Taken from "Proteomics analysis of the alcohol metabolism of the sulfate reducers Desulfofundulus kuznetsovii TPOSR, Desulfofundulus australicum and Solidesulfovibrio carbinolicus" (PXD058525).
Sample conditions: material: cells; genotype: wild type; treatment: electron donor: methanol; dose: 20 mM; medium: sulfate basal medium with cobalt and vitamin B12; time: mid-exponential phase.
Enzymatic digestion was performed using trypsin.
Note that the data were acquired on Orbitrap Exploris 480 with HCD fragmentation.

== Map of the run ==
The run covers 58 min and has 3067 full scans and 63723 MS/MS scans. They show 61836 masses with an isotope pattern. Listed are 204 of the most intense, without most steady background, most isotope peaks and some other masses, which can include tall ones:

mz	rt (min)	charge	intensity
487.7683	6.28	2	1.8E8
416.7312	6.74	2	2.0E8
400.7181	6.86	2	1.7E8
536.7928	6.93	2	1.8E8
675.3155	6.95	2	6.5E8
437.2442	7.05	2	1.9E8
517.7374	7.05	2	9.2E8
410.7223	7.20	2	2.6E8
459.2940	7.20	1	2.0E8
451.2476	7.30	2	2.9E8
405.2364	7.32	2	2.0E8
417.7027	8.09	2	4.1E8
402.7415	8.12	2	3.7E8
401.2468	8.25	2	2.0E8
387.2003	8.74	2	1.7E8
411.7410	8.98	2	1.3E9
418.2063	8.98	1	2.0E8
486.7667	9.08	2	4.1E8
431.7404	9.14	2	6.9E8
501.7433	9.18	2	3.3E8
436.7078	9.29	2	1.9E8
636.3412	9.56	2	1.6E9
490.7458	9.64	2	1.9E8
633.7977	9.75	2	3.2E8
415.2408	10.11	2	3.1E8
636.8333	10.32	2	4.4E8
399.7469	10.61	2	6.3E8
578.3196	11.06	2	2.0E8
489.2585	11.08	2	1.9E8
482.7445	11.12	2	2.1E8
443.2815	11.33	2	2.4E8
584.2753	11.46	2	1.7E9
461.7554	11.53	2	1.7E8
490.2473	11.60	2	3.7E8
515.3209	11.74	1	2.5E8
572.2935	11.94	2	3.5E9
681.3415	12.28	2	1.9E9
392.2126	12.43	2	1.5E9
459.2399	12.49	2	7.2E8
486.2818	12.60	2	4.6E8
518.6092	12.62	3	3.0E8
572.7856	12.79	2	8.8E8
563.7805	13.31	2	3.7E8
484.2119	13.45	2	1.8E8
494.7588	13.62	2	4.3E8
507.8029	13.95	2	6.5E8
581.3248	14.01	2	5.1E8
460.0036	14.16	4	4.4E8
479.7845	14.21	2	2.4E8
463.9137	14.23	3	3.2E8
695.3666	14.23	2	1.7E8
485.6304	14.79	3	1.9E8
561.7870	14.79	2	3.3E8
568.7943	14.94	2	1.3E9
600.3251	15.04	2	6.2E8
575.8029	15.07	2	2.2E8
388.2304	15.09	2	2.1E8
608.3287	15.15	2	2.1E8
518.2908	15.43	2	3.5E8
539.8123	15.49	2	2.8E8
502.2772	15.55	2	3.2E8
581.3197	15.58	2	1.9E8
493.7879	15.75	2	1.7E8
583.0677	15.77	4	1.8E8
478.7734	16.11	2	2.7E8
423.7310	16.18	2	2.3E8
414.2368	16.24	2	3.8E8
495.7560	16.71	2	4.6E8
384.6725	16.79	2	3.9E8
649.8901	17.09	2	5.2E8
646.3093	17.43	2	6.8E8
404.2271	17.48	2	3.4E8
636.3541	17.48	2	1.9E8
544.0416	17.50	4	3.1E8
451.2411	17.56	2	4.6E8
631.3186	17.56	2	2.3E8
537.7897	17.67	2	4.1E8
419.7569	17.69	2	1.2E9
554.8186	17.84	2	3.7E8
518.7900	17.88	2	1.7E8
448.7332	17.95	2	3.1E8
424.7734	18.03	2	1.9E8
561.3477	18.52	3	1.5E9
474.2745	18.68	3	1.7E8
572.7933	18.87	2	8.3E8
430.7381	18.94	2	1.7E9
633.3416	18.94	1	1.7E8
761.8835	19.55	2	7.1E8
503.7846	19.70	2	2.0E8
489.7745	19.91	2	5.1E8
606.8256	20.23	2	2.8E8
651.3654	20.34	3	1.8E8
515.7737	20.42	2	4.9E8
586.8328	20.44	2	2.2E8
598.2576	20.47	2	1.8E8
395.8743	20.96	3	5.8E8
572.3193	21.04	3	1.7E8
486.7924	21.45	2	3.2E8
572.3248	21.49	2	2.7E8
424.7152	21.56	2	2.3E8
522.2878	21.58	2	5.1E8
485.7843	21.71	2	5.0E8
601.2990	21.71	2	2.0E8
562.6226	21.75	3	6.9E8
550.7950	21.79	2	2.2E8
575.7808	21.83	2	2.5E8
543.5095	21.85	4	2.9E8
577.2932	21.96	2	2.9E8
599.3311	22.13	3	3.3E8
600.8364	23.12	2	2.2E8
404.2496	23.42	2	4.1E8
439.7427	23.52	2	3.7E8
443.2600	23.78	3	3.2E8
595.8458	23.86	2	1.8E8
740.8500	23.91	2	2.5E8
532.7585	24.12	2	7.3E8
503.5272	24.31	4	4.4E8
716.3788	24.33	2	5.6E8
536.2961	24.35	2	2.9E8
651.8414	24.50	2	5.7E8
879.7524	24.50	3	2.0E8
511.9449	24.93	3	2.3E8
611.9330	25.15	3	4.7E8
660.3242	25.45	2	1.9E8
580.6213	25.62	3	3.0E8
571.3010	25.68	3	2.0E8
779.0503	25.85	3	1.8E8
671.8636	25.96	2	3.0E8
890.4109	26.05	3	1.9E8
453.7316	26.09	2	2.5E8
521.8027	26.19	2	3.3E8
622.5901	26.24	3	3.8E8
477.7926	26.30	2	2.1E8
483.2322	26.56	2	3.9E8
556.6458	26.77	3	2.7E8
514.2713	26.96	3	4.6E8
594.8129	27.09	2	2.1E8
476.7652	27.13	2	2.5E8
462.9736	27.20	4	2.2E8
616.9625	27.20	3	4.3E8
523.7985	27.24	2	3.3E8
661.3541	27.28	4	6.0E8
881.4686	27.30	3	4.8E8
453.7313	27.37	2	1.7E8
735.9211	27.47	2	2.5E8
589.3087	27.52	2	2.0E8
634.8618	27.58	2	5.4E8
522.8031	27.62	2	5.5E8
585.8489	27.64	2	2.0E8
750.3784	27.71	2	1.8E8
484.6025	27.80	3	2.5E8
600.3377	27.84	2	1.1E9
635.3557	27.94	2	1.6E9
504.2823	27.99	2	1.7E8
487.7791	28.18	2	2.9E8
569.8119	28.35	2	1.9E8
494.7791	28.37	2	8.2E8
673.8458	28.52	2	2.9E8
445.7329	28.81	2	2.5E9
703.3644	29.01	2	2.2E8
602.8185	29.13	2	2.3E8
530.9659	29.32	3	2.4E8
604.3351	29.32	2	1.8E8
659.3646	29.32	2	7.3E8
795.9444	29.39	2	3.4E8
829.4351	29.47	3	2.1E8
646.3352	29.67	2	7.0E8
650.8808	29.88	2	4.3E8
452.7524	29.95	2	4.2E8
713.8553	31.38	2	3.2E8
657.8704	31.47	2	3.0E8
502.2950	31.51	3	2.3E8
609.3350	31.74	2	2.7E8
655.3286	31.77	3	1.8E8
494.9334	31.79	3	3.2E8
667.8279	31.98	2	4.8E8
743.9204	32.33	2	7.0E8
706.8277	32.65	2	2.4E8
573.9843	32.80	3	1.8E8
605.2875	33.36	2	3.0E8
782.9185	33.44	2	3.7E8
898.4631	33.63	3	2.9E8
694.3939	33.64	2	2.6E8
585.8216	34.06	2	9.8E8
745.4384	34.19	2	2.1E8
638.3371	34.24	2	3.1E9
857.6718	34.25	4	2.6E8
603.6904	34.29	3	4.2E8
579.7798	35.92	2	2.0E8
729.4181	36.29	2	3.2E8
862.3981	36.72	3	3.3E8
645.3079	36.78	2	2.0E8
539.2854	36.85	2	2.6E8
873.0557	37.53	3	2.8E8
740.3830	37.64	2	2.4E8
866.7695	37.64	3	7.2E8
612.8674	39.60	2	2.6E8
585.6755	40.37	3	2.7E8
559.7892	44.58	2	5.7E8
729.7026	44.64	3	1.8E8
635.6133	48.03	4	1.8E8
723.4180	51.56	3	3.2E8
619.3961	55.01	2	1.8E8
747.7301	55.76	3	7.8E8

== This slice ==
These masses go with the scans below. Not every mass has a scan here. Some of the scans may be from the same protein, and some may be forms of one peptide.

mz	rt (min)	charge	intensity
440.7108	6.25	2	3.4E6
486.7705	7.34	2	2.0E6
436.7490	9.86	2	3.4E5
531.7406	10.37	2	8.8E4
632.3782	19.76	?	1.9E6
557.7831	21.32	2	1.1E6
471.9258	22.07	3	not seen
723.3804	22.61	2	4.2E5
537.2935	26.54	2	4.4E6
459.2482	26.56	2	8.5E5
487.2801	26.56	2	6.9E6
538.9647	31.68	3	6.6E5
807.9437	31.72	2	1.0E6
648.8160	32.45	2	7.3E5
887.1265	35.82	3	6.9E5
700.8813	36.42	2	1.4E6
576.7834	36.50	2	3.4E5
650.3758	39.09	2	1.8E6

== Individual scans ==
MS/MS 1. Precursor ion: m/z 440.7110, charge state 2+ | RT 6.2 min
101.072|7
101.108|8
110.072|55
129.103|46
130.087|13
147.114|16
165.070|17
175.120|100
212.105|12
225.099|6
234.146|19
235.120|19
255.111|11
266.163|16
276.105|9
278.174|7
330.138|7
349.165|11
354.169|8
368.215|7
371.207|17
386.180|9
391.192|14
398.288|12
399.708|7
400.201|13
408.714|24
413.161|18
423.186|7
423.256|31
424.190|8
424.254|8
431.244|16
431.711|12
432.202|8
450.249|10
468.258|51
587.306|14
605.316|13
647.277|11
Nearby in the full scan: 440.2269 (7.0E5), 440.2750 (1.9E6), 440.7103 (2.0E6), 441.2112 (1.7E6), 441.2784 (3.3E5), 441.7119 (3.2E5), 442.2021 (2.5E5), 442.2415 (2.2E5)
Marked peaks: 147.114 (y1 +K), 234.146 (y2 +S), 371.207 (y3 +H), 468.258 (y4 +P), 605.316 (y5 +H), 276.105 (b2 +M[Oxidation]Q), 413.161 (b3 +H), 647.277 (b5 +PH), 129.103 (y1-H2O), 130.087 (y1-NH3), 450.249 (y4-H2O), 587.306 (y5-H2O), 212.105 (b2-CH4SO), 349.165 (b3-CH4SO), 408.714 (precursor-CH4SO++), 431.711 (precursor-H2O++), 432.202 (precursor-NH3++), 101.072 (immonium Q), 101.108 (immonium K), 110.072 (immonium H)
Sequence: M[Oxidation]QHPHSK - firm
Source protein: Heme b synthase (ahbD, A0A4P6HQJ7, Solidesulfovibrio carbinolicus)

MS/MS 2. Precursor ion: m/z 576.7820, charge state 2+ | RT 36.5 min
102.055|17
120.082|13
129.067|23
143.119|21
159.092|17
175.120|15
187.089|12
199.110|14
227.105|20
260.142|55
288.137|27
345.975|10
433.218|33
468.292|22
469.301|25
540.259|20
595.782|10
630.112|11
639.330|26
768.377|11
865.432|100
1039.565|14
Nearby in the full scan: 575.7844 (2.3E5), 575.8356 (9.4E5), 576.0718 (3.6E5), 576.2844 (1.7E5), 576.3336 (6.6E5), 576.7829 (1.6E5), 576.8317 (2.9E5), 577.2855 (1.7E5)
Marked peaks: 175.120 (y1 +R), 540.259 (y4 +FSM), 639.330 (y5 +V), 768.377 (y6 +E), 865.432 (y7 +P), 433.218 (y7++), 288.137 (b2 +TW), 260.142 (a2), 199.110 (internal PE-CO), 227.105 (internal PE), 102.055 (immonium E), 120.082 (immonium F), 159.092 (immonium W)
Sequence: TWPEVFSMR - firm
Source protein: DUF459 domain-containing protein (C3Y92_12285, A0A4P6HLA0, Solidesulfovibrio carbinolicus)

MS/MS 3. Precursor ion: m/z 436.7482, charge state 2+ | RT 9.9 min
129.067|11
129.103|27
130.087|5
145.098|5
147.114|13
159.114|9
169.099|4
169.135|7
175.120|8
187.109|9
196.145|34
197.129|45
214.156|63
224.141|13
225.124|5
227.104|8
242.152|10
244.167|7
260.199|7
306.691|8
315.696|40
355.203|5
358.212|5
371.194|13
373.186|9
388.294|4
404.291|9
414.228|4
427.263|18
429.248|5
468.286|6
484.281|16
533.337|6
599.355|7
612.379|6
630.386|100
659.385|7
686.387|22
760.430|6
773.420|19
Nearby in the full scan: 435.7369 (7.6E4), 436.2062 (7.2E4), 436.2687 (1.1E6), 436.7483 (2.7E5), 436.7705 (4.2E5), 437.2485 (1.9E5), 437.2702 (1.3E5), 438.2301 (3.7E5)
Marked peaks: 147.114 (y1 +K), 244.167 (y2 +P), 358.212 (y3 +N), 429.248 (y4 +A), 599.355 (y6 +GL), 686.387 (y7 +S), 773.420 (y8 +S), 187.109 (b2 +VS), 129.103 (y1-H2O), 130.087 (y1-NH3), 169.099 (b2-H2O), 159.114 (a2)
Sequence: VSSGLANPK - firm
Source protein: DUF459 domain-containing protein (C3Y92_12285, A0A4P6HLA0, Solidesulfovibrio carbinolicus)

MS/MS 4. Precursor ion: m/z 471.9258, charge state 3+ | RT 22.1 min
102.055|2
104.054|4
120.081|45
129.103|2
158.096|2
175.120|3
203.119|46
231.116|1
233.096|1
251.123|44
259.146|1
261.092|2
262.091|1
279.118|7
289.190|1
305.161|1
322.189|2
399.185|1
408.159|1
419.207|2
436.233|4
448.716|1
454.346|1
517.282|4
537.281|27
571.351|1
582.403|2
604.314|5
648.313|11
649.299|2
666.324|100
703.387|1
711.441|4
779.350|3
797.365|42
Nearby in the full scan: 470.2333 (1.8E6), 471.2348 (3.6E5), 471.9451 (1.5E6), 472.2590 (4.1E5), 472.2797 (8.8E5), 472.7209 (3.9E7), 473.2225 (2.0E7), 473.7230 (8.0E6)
Marked peaks: nothing assigned
Sequence: not identified
Several fragments fit a peptide of similar m/z: FMETNFR [z=2] - 175.120 (y1), 279.118 (b2), 322.189 (y2), 408.159 (b3), 436.233 (y3), 537.281 (y4), 666.324 (y5), 797.365 (y6)

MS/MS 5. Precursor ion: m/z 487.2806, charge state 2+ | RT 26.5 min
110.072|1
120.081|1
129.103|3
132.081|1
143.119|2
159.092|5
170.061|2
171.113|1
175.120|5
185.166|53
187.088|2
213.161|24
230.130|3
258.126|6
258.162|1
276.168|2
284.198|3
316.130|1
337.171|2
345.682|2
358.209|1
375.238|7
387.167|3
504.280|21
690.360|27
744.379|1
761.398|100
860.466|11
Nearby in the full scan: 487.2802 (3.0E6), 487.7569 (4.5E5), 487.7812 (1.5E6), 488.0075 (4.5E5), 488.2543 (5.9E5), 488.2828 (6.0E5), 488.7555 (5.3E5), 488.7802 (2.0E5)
Marked peaks: 175.120 (y1 +R), 276.168 (y2 +T), 375.238 (y3 +V), 504.280 (y4 +E), 690.360 (y5 +W), 345.682 (y5++), 761.398 (y6 +A), 860.466 (y7 +V), 213.161 (b2 +LV), 284.198 (b3 +A), 358.209 (y3-NH3), 337.171 (y5-NH3++), 185.166 (a2), 143.119 (internal VA-CO), 171.113 (internal VA), 230.130 (internal AW-CO), 258.126 (internal AW), 316.130 (internal WE), 387.167 (internal AWE), 159.092 (immonium W)
Sequence: LVAWEVTR - firm
Source protein: Heme b synthase (ahbD, A0A4P6HQJ7, Solidesulfovibrio carbinolicus)

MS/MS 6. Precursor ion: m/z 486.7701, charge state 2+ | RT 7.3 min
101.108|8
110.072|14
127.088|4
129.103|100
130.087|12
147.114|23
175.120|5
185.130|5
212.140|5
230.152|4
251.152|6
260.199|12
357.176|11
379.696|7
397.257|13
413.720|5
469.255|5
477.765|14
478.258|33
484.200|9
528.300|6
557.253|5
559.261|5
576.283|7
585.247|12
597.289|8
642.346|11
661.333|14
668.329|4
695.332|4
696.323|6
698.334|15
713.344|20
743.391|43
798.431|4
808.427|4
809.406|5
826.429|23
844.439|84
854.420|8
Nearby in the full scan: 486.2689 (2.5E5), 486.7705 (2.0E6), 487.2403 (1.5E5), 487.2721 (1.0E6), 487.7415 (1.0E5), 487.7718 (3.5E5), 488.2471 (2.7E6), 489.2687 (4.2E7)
Marked peaks: 147.114 (y1 +K), 260.199 (y2 +L), 397.257 (y3 +H), 528.300 (y4 +M), 642.346 (y5 +N), 743.391 (y6 +T), 844.439 (y7 +T), 230.152 (b2 +KT), 576.283 (b5 +TNM), 713.344 (b6 +H), 357.176 (b6++), 826.429 (b7 +L), 413.720 (b7++), 129.103 (y1-H2O), 130.087 (y1-NH3), 212.140 (b2-H2O), 559.261 (b5-NH3), 695.332 (b6-H2O), 696.323 (b6-NH3), 809.406 (b7-NH3), 101.108 (a1), 798.431 (a7), 477.765 (precursor-H2O++), 478.258 (precursor-NH3++), 251.152 (internal HL), 484.200 (internal TNMH), 110.072 (immonium H)
Sequence: KTTNMHLK - firm
Source protein: Heme b synthase (ahbD, A0A4P6HQJ7, Solidesulfovibrio carbinolicus)

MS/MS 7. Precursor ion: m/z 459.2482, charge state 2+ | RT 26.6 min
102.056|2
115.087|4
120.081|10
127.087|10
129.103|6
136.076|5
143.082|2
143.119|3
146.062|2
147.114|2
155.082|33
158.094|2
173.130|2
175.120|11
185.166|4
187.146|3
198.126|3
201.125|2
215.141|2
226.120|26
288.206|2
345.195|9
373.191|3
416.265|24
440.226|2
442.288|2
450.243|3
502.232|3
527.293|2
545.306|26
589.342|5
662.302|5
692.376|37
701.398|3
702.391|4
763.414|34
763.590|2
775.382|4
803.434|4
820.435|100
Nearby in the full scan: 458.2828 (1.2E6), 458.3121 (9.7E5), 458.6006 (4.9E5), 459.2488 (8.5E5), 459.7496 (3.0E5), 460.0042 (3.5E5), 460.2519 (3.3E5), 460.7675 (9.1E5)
Marked peaks: 175.120 (y1 +R), 288.206 (y2 +L), 416.265 (y4 +GA), 545.306 (y5 +E), 692.376 (y6 +F), 763.414 (y7 +A), 820.435 (y8 +G), 155.082 (b2 +PG), 226.120 (b3 +A), 373.191 (b4 +F), 502.232 (b5 +E), 158.094 (y1-NH3), 527.293 (y5-H2O), 127.087 (a2), 198.126 (a3), 345.195 (a4), 450.243 (precursor-H2O++), 102.056 (immonium E), 120.081 (immonium F)
Sequence: PGAFEGALR - firm
Source protein: Heme b synthase (ahbD, A0A4P6HQJ7, Solidesulfovibrio carbinolicus)

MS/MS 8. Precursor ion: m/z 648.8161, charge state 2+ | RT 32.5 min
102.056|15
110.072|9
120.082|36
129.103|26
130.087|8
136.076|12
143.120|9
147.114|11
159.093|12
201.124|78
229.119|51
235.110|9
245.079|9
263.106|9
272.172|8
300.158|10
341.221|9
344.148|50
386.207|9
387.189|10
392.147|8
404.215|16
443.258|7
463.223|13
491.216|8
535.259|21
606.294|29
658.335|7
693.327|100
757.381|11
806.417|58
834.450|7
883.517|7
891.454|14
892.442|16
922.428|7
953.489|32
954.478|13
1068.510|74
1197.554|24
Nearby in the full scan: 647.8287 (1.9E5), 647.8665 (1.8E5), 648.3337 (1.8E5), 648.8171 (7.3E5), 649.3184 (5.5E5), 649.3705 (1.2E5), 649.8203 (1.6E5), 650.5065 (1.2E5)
Marked peaks: 147.114 (y1 +K), 404.215 (y3 +QE), 535.259 (y4 +M), 606.294 (y5 +A), 693.327 (y6 +S), 806.417 (y7 +L), 953.489 (y8 +F), 1068.510 (y9 +D), 1197.554 (y10 +E), 229.119 (b2 +VE), 344.148 (b3 +D), 491.216 (b4 +F), 129.103 (y1-H2O), 130.087 (y1-NH3), 386.207 (y3-H2O), 387.189 (y3-NH3), 201.124 (a2), 463.223 (a4), 235.110 (internal DF-CO), 245.079 (internal ED), 263.106 (internal DF), 392.147 (internal EDF), 102.056 (immonium E), 120.082 (immonium F)
Sequence: VEDFLSAMQEK - firm
Source protein: DUF459 domain-containing protein (C3Y92_12285, A0A4P6HLA0, Solidesulfovibrio carbinolicus)

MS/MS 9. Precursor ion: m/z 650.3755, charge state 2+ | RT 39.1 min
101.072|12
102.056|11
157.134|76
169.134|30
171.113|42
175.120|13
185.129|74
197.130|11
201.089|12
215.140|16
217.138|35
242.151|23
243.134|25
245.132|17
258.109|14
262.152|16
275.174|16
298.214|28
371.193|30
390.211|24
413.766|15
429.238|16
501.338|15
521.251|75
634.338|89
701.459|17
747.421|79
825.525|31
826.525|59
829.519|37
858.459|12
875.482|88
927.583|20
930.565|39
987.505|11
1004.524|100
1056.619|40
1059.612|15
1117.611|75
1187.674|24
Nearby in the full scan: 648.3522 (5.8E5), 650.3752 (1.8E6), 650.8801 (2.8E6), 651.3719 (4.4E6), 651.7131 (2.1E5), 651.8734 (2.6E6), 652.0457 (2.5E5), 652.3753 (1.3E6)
Marked peaks: 175.120 (y1 +R), 825.525 (y7), 245.132 (b2 +LM), 217.138 (a2), 102.056 (immonium E)
Sequence: LMETPVELLVR - good
Source protein: Flagellar motor switch protein FliM (fliM, A0A4P6HLW0, Solidesulfovibrio carbinolicus)
Apparently also in the isolation window: IGAETGASILLGAK [z=2] - 171.113 (b2), 242.151 (b3), 371.193 (b4), 501.338 (y5), 701.459 (y7), 829.519 (y9), 930.565 (y10)

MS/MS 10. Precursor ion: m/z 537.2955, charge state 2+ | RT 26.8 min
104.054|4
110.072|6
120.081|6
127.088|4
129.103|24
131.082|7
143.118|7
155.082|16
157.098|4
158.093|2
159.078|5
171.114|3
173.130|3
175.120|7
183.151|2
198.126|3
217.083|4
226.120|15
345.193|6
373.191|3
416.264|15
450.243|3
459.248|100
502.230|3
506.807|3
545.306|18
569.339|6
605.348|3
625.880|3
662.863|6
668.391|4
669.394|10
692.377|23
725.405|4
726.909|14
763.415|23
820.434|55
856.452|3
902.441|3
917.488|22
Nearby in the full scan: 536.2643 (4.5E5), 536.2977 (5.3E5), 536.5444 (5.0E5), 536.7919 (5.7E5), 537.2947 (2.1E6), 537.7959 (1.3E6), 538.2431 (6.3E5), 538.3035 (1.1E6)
Compared with scan 7, this peptide measures about 156.09 Da heavier. Recurring here: that scan's y1, y4, y5, y6, y7 and y8.
Marked peaks: 175.120 (y1 +R), 416.264 (y4 +GAL), 545.306 (y5 +E), 692.377 (y6 +F), 763.415 (y7 +A), 820.434 (y8 +G), 917.488 (y9 +P), 459.248 (y9++), 157.098 (b2 +GV), 158.093 (y1-NH3), 450.243 (y9-H2O++), 129.103 (a2), 127.088 (internal PG-CO), 155.082 (internal PG), 226.120 (internal PGA), 373.191 (internal PGAF), 502.230 (internal PGAFE), 120.081 (immonium F)
Sequence: GVPGAFEGALR - firm
Source protein: Heme b synthase (ahbD, A0A4P6HQJ7, Solidesulfovibrio carbinolicus)

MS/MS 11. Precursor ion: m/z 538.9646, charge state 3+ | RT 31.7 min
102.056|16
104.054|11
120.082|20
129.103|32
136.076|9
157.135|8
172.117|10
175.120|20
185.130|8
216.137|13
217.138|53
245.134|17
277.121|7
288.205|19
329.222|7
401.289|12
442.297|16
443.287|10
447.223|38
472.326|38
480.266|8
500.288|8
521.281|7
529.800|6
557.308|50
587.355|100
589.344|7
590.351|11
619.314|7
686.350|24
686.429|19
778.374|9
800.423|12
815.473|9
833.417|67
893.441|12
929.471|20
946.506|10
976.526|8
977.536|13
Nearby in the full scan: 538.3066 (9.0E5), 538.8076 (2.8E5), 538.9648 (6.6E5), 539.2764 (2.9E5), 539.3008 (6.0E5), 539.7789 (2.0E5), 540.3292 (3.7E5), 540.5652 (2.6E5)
Marked peaks: 175.120 (y1 +R), 288.205 (y2 +L), 401.289 (y3 +L), 472.326 (y4 +A), 587.355 (y5 +D), 686.429 (y6 +V), 815.473 (y7 +E), 216.137 (b2 +SK), 329.222 (b3 +I), 442.297 (b4 +L), 800.423 (b7 +DQD), 929.471 (b8 +E), 102.056 (immonium E)
Sequence: SKILDQDEVDALLR - firm
Source protein: Flagellar motor switch protein FliM (fliM, A0A4P6HLW0, Solidesulfovibrio carbinolicus)

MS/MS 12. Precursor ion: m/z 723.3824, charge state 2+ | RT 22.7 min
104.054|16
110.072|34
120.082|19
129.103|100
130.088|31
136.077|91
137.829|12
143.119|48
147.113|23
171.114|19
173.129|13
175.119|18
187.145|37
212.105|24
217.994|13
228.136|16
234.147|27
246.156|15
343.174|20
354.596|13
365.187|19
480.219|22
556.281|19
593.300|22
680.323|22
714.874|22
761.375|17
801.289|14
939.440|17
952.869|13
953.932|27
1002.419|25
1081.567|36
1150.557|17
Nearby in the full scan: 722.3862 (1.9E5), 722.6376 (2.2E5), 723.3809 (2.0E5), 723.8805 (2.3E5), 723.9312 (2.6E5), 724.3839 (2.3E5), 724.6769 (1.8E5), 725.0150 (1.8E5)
Marked peaks: 147.113 (y1 +K), 234.147 (y2 +S), 365.187 (y3 +M), 480.219 (y4 +D), 593.300 (y5 +I), 680.323 (y6 +S), 343.174 (b3 +RAD), 556.281 (b5 +VN), 1081.567 (b10), 129.103 (y1-H2O), 130.088 (y1-NH3), 714.874 (precursor-NH3++), 104.054 (immonium M)
Sequence: RADVNPISIDMSK - firm
Source protein: Flagellar motor switch protein FliM (fliM, A0A4P6HLW0, Solidesulfovibrio carbinolicus)

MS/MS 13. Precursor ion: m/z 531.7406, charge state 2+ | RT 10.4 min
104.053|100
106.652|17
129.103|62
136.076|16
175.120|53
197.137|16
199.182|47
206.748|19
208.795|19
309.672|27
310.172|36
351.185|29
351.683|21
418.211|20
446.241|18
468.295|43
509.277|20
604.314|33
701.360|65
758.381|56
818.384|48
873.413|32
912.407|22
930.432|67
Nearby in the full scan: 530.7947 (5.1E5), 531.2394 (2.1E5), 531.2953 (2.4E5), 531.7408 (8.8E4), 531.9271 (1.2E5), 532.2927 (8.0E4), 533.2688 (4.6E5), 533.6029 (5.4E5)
Marked peaks: 175.120 (y1 +R), 446.241 (y4 +EAA), 604.314 (y6 +AS), 701.360 (y7 +P), 351.185 (y7++), 758.381 (y8 +G), 873.413 (y9 +D), 930.432 (y10 +G), 104.053 (immonium M)
Sequence: MGDGPASEAAR selected as M+1 - firm
Source protein: DUF459 domain-containing protein (C3Y92_12285, A0A4P6HLA0, Solidesulfovibrio carbinolicus)

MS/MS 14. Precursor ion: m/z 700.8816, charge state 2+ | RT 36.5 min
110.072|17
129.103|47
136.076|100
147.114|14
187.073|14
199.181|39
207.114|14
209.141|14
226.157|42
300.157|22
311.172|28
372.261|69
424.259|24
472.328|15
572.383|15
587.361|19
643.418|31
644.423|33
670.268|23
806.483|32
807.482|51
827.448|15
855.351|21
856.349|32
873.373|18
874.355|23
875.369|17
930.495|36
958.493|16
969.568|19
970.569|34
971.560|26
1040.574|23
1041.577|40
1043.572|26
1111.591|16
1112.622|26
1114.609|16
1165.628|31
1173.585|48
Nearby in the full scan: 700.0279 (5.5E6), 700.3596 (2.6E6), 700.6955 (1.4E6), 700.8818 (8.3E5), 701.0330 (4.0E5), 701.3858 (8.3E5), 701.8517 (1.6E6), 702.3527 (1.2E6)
Marked peaks: 472.328 (y4), 587.361 (y5 +D), 930.495 (y8 +DEV), 1173.585 (y10 +DQ), 199.181 (a2)
Sequence: ILDQDEVDALLR selected as M+1 - fair
Source protein: Flagellar motor switch protein FliM (fliM, A0A4P6HLW0, Solidesulfovibrio carbinolicus), if the peptide is right

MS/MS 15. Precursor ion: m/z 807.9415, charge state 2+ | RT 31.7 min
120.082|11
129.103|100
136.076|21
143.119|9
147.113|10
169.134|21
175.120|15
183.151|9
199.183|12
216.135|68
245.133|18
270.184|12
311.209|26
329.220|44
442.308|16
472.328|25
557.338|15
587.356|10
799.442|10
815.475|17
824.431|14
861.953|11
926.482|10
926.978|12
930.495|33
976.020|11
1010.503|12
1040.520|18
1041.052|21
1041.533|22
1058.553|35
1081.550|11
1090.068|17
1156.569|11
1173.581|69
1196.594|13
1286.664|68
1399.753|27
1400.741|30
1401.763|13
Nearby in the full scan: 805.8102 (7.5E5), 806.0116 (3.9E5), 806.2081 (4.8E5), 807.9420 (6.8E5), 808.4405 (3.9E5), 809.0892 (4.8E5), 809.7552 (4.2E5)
Same neutral mass as scan 11, in a different charge state and at about the same time. Recurring here: that scan's b2, b3, b4, y1, y4, y5 and y7.
Marked peaks: 175.120 (y1 +R), 472.328 (y4 +ALL), 587.356 (y5 +D), 815.475 (y7 +EV), 930.495 (y8 +D), 1058.553 (y9 +Q), 1173.581 (y10 +D), 1286.664 (y11 +L), 1399.753 (y12 +I), 216.135 (b2 +SK), 329.220 (b3 +I), 442.308 (b4 +L), 557.338 (b5 +D), 1041.533 (y9-NH3), 1156.569 (y10-NH3), 311.209 (b3-H2O), 1196.594 (b11-H2O)
Sequence: SKILDQDEVDALLR - firm
Source protein: Flagellar motor switch protein FliM (fliM, A0A4P6HLW0, Solidesulfovibrio carbinolicus)

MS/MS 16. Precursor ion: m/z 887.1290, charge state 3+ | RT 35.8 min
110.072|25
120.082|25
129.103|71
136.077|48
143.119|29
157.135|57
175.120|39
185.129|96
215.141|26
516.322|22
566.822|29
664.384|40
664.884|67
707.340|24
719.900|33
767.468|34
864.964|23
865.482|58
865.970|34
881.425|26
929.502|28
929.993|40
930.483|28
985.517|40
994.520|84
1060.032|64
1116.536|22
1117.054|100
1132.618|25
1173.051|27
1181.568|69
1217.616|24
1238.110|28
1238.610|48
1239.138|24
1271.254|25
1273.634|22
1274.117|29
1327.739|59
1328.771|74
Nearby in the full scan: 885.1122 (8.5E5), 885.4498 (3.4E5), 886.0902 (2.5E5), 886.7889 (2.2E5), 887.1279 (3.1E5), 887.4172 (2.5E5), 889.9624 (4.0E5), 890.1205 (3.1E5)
Marked peaks: 175.120 (y1 +R), 516.322 (y4 +ELV), 1327.739 (y11), 664.384 (y11++), 864.964 (y14++ +SWQ), 929.502 (y15++ +E), 1117.054 (y18++ +N[Deamidated]ME), 1181.568 (y19++ +E), 1238.110 (y20++ +L), 1273.634 (y21++ +A), 185.129 (b2 +IA), 719.900 (y12-NH3++), 985.517 (y16-NH3++), 1173.051 (y19-NH3++), 157.135 (a2), 881.425 (precursor-NH3+++), 110.072 (immonium H), 1238.610 (y20++ M+1)
Sequence: IALEN[Deamidated]MEESWQPVHEVHIELVR - fair; alternatively IALENMEESWQ[Deamidated]PVHEVHIELVR - speculative; alternatively IALENMEESWQPVHEVHIELVR selected as M+1 - speculative
Either deamidation, or the instrument picked a heavier isotope.
Source protein: Flagellar motor switch protein FliM (fliM, A0A4P6HLW0, Solidesulfovibrio carbinolicus)

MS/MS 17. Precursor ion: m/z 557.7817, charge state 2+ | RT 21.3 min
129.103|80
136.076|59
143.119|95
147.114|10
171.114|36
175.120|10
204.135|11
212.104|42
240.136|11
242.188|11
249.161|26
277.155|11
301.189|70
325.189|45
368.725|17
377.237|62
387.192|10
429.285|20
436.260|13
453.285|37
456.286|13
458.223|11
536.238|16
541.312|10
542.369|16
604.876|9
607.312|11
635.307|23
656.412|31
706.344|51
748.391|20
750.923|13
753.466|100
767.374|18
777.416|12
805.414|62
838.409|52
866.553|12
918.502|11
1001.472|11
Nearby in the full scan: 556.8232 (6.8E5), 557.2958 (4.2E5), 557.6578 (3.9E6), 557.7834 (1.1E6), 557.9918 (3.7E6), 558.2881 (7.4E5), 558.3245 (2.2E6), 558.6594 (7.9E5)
Marked peaks: 175.120 (y1 +R), 767.374 (y6), 838.409 (y7 +A), 1001.472 (y8 +Y), 277.155 (b2 +LY), 249.161 (a2), 136.076 (immonium Y)
Sequence: LYASFQTER - firm
Source protein: Flagellar motor switch protein FliM (fliM, A0A4P6HLW0, Solidesulfovibrio carbinolicus)
Apparently also in the isolation window: AVYEKDVLPNLKPGK [z=3] - 147.114 (y1), 171.114 (b2), 204.135 (y2), 301.189 (y3), 429.285 (y4), 542.369 (y5), 656.412 (y6), 706.344 (b6), 753.466 (y7), 805.414 (b7), 866.553 (y8), 918.502 (b8)

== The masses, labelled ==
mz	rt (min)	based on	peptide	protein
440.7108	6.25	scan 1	M[Oxidation]QHPHSK	ahbD
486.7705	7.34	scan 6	KTTNMHLK	ahbD
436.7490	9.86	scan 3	VSSGLANPK	DUF459 domain-containing protein (A0A4P6HLA0)
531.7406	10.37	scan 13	MGDGPASEAAR selected as M+1	DUF459 domain-containing protein (A0A4P6HLA0)
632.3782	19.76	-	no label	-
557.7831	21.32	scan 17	LYASFQTER	fliM
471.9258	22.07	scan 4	no label	-
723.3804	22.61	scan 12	RADVNPISIDMSK	fliM
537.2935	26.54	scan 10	GVPGAFEGALR	ahbD
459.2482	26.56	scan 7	PGAFEGALR	ahbD
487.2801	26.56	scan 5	LVAWEVTR	ahbD
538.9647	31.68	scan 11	SKILDQDEVDALLR	fliM
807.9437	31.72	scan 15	SKILDQDEVDALLR	fliM
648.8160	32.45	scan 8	VEDFLSAMQEK	DUF459 domain-containing protein (A0A4P6HLA0)
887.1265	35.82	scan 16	IALEN[Deamidated]MEESWQPVHEVHIELVR (uncertain)	fliM
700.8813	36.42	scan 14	ILDQDEVDALLR selected as M+1 (uncertain)	fliM, if the peptide is right
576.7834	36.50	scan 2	TWPEVFSMR	DUF459 domain-containing protein (A0A4P6HLA0)
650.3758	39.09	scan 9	LMETPVELLVR	fliM

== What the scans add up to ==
- Scans 1, 5, 6, 7 and 10: 5 peptides of Heme b synthase (ahbD, A0A4P6HQJ7, Solidesulfovibrio carbinolicus). These scans cover residues 1-7, 44-51, 162-172 and 249-256 of its 387 residues.
- Scans 2, 3, 8 and 13: 4 peptides of DUF459 domain-containing protein (C3Y92_12285, A0A4P6HLA0, Solidesulfovibrio carbinolicus). These scans cover residues 33-43, 198-206 and 253-272 of its 388 residues.
- Scans 9, 11, 12, 15, 16 and 17: 5 peptides of Flagellar motor switch protein FliM (fliM, A0A4P6HLW0, Solidesulfovibrio carbinolicus). These scans cover residues 2-15, 76-88, 159-180, 229-237 and 252-262 of its 326 residues. Scan 14 may belong here too.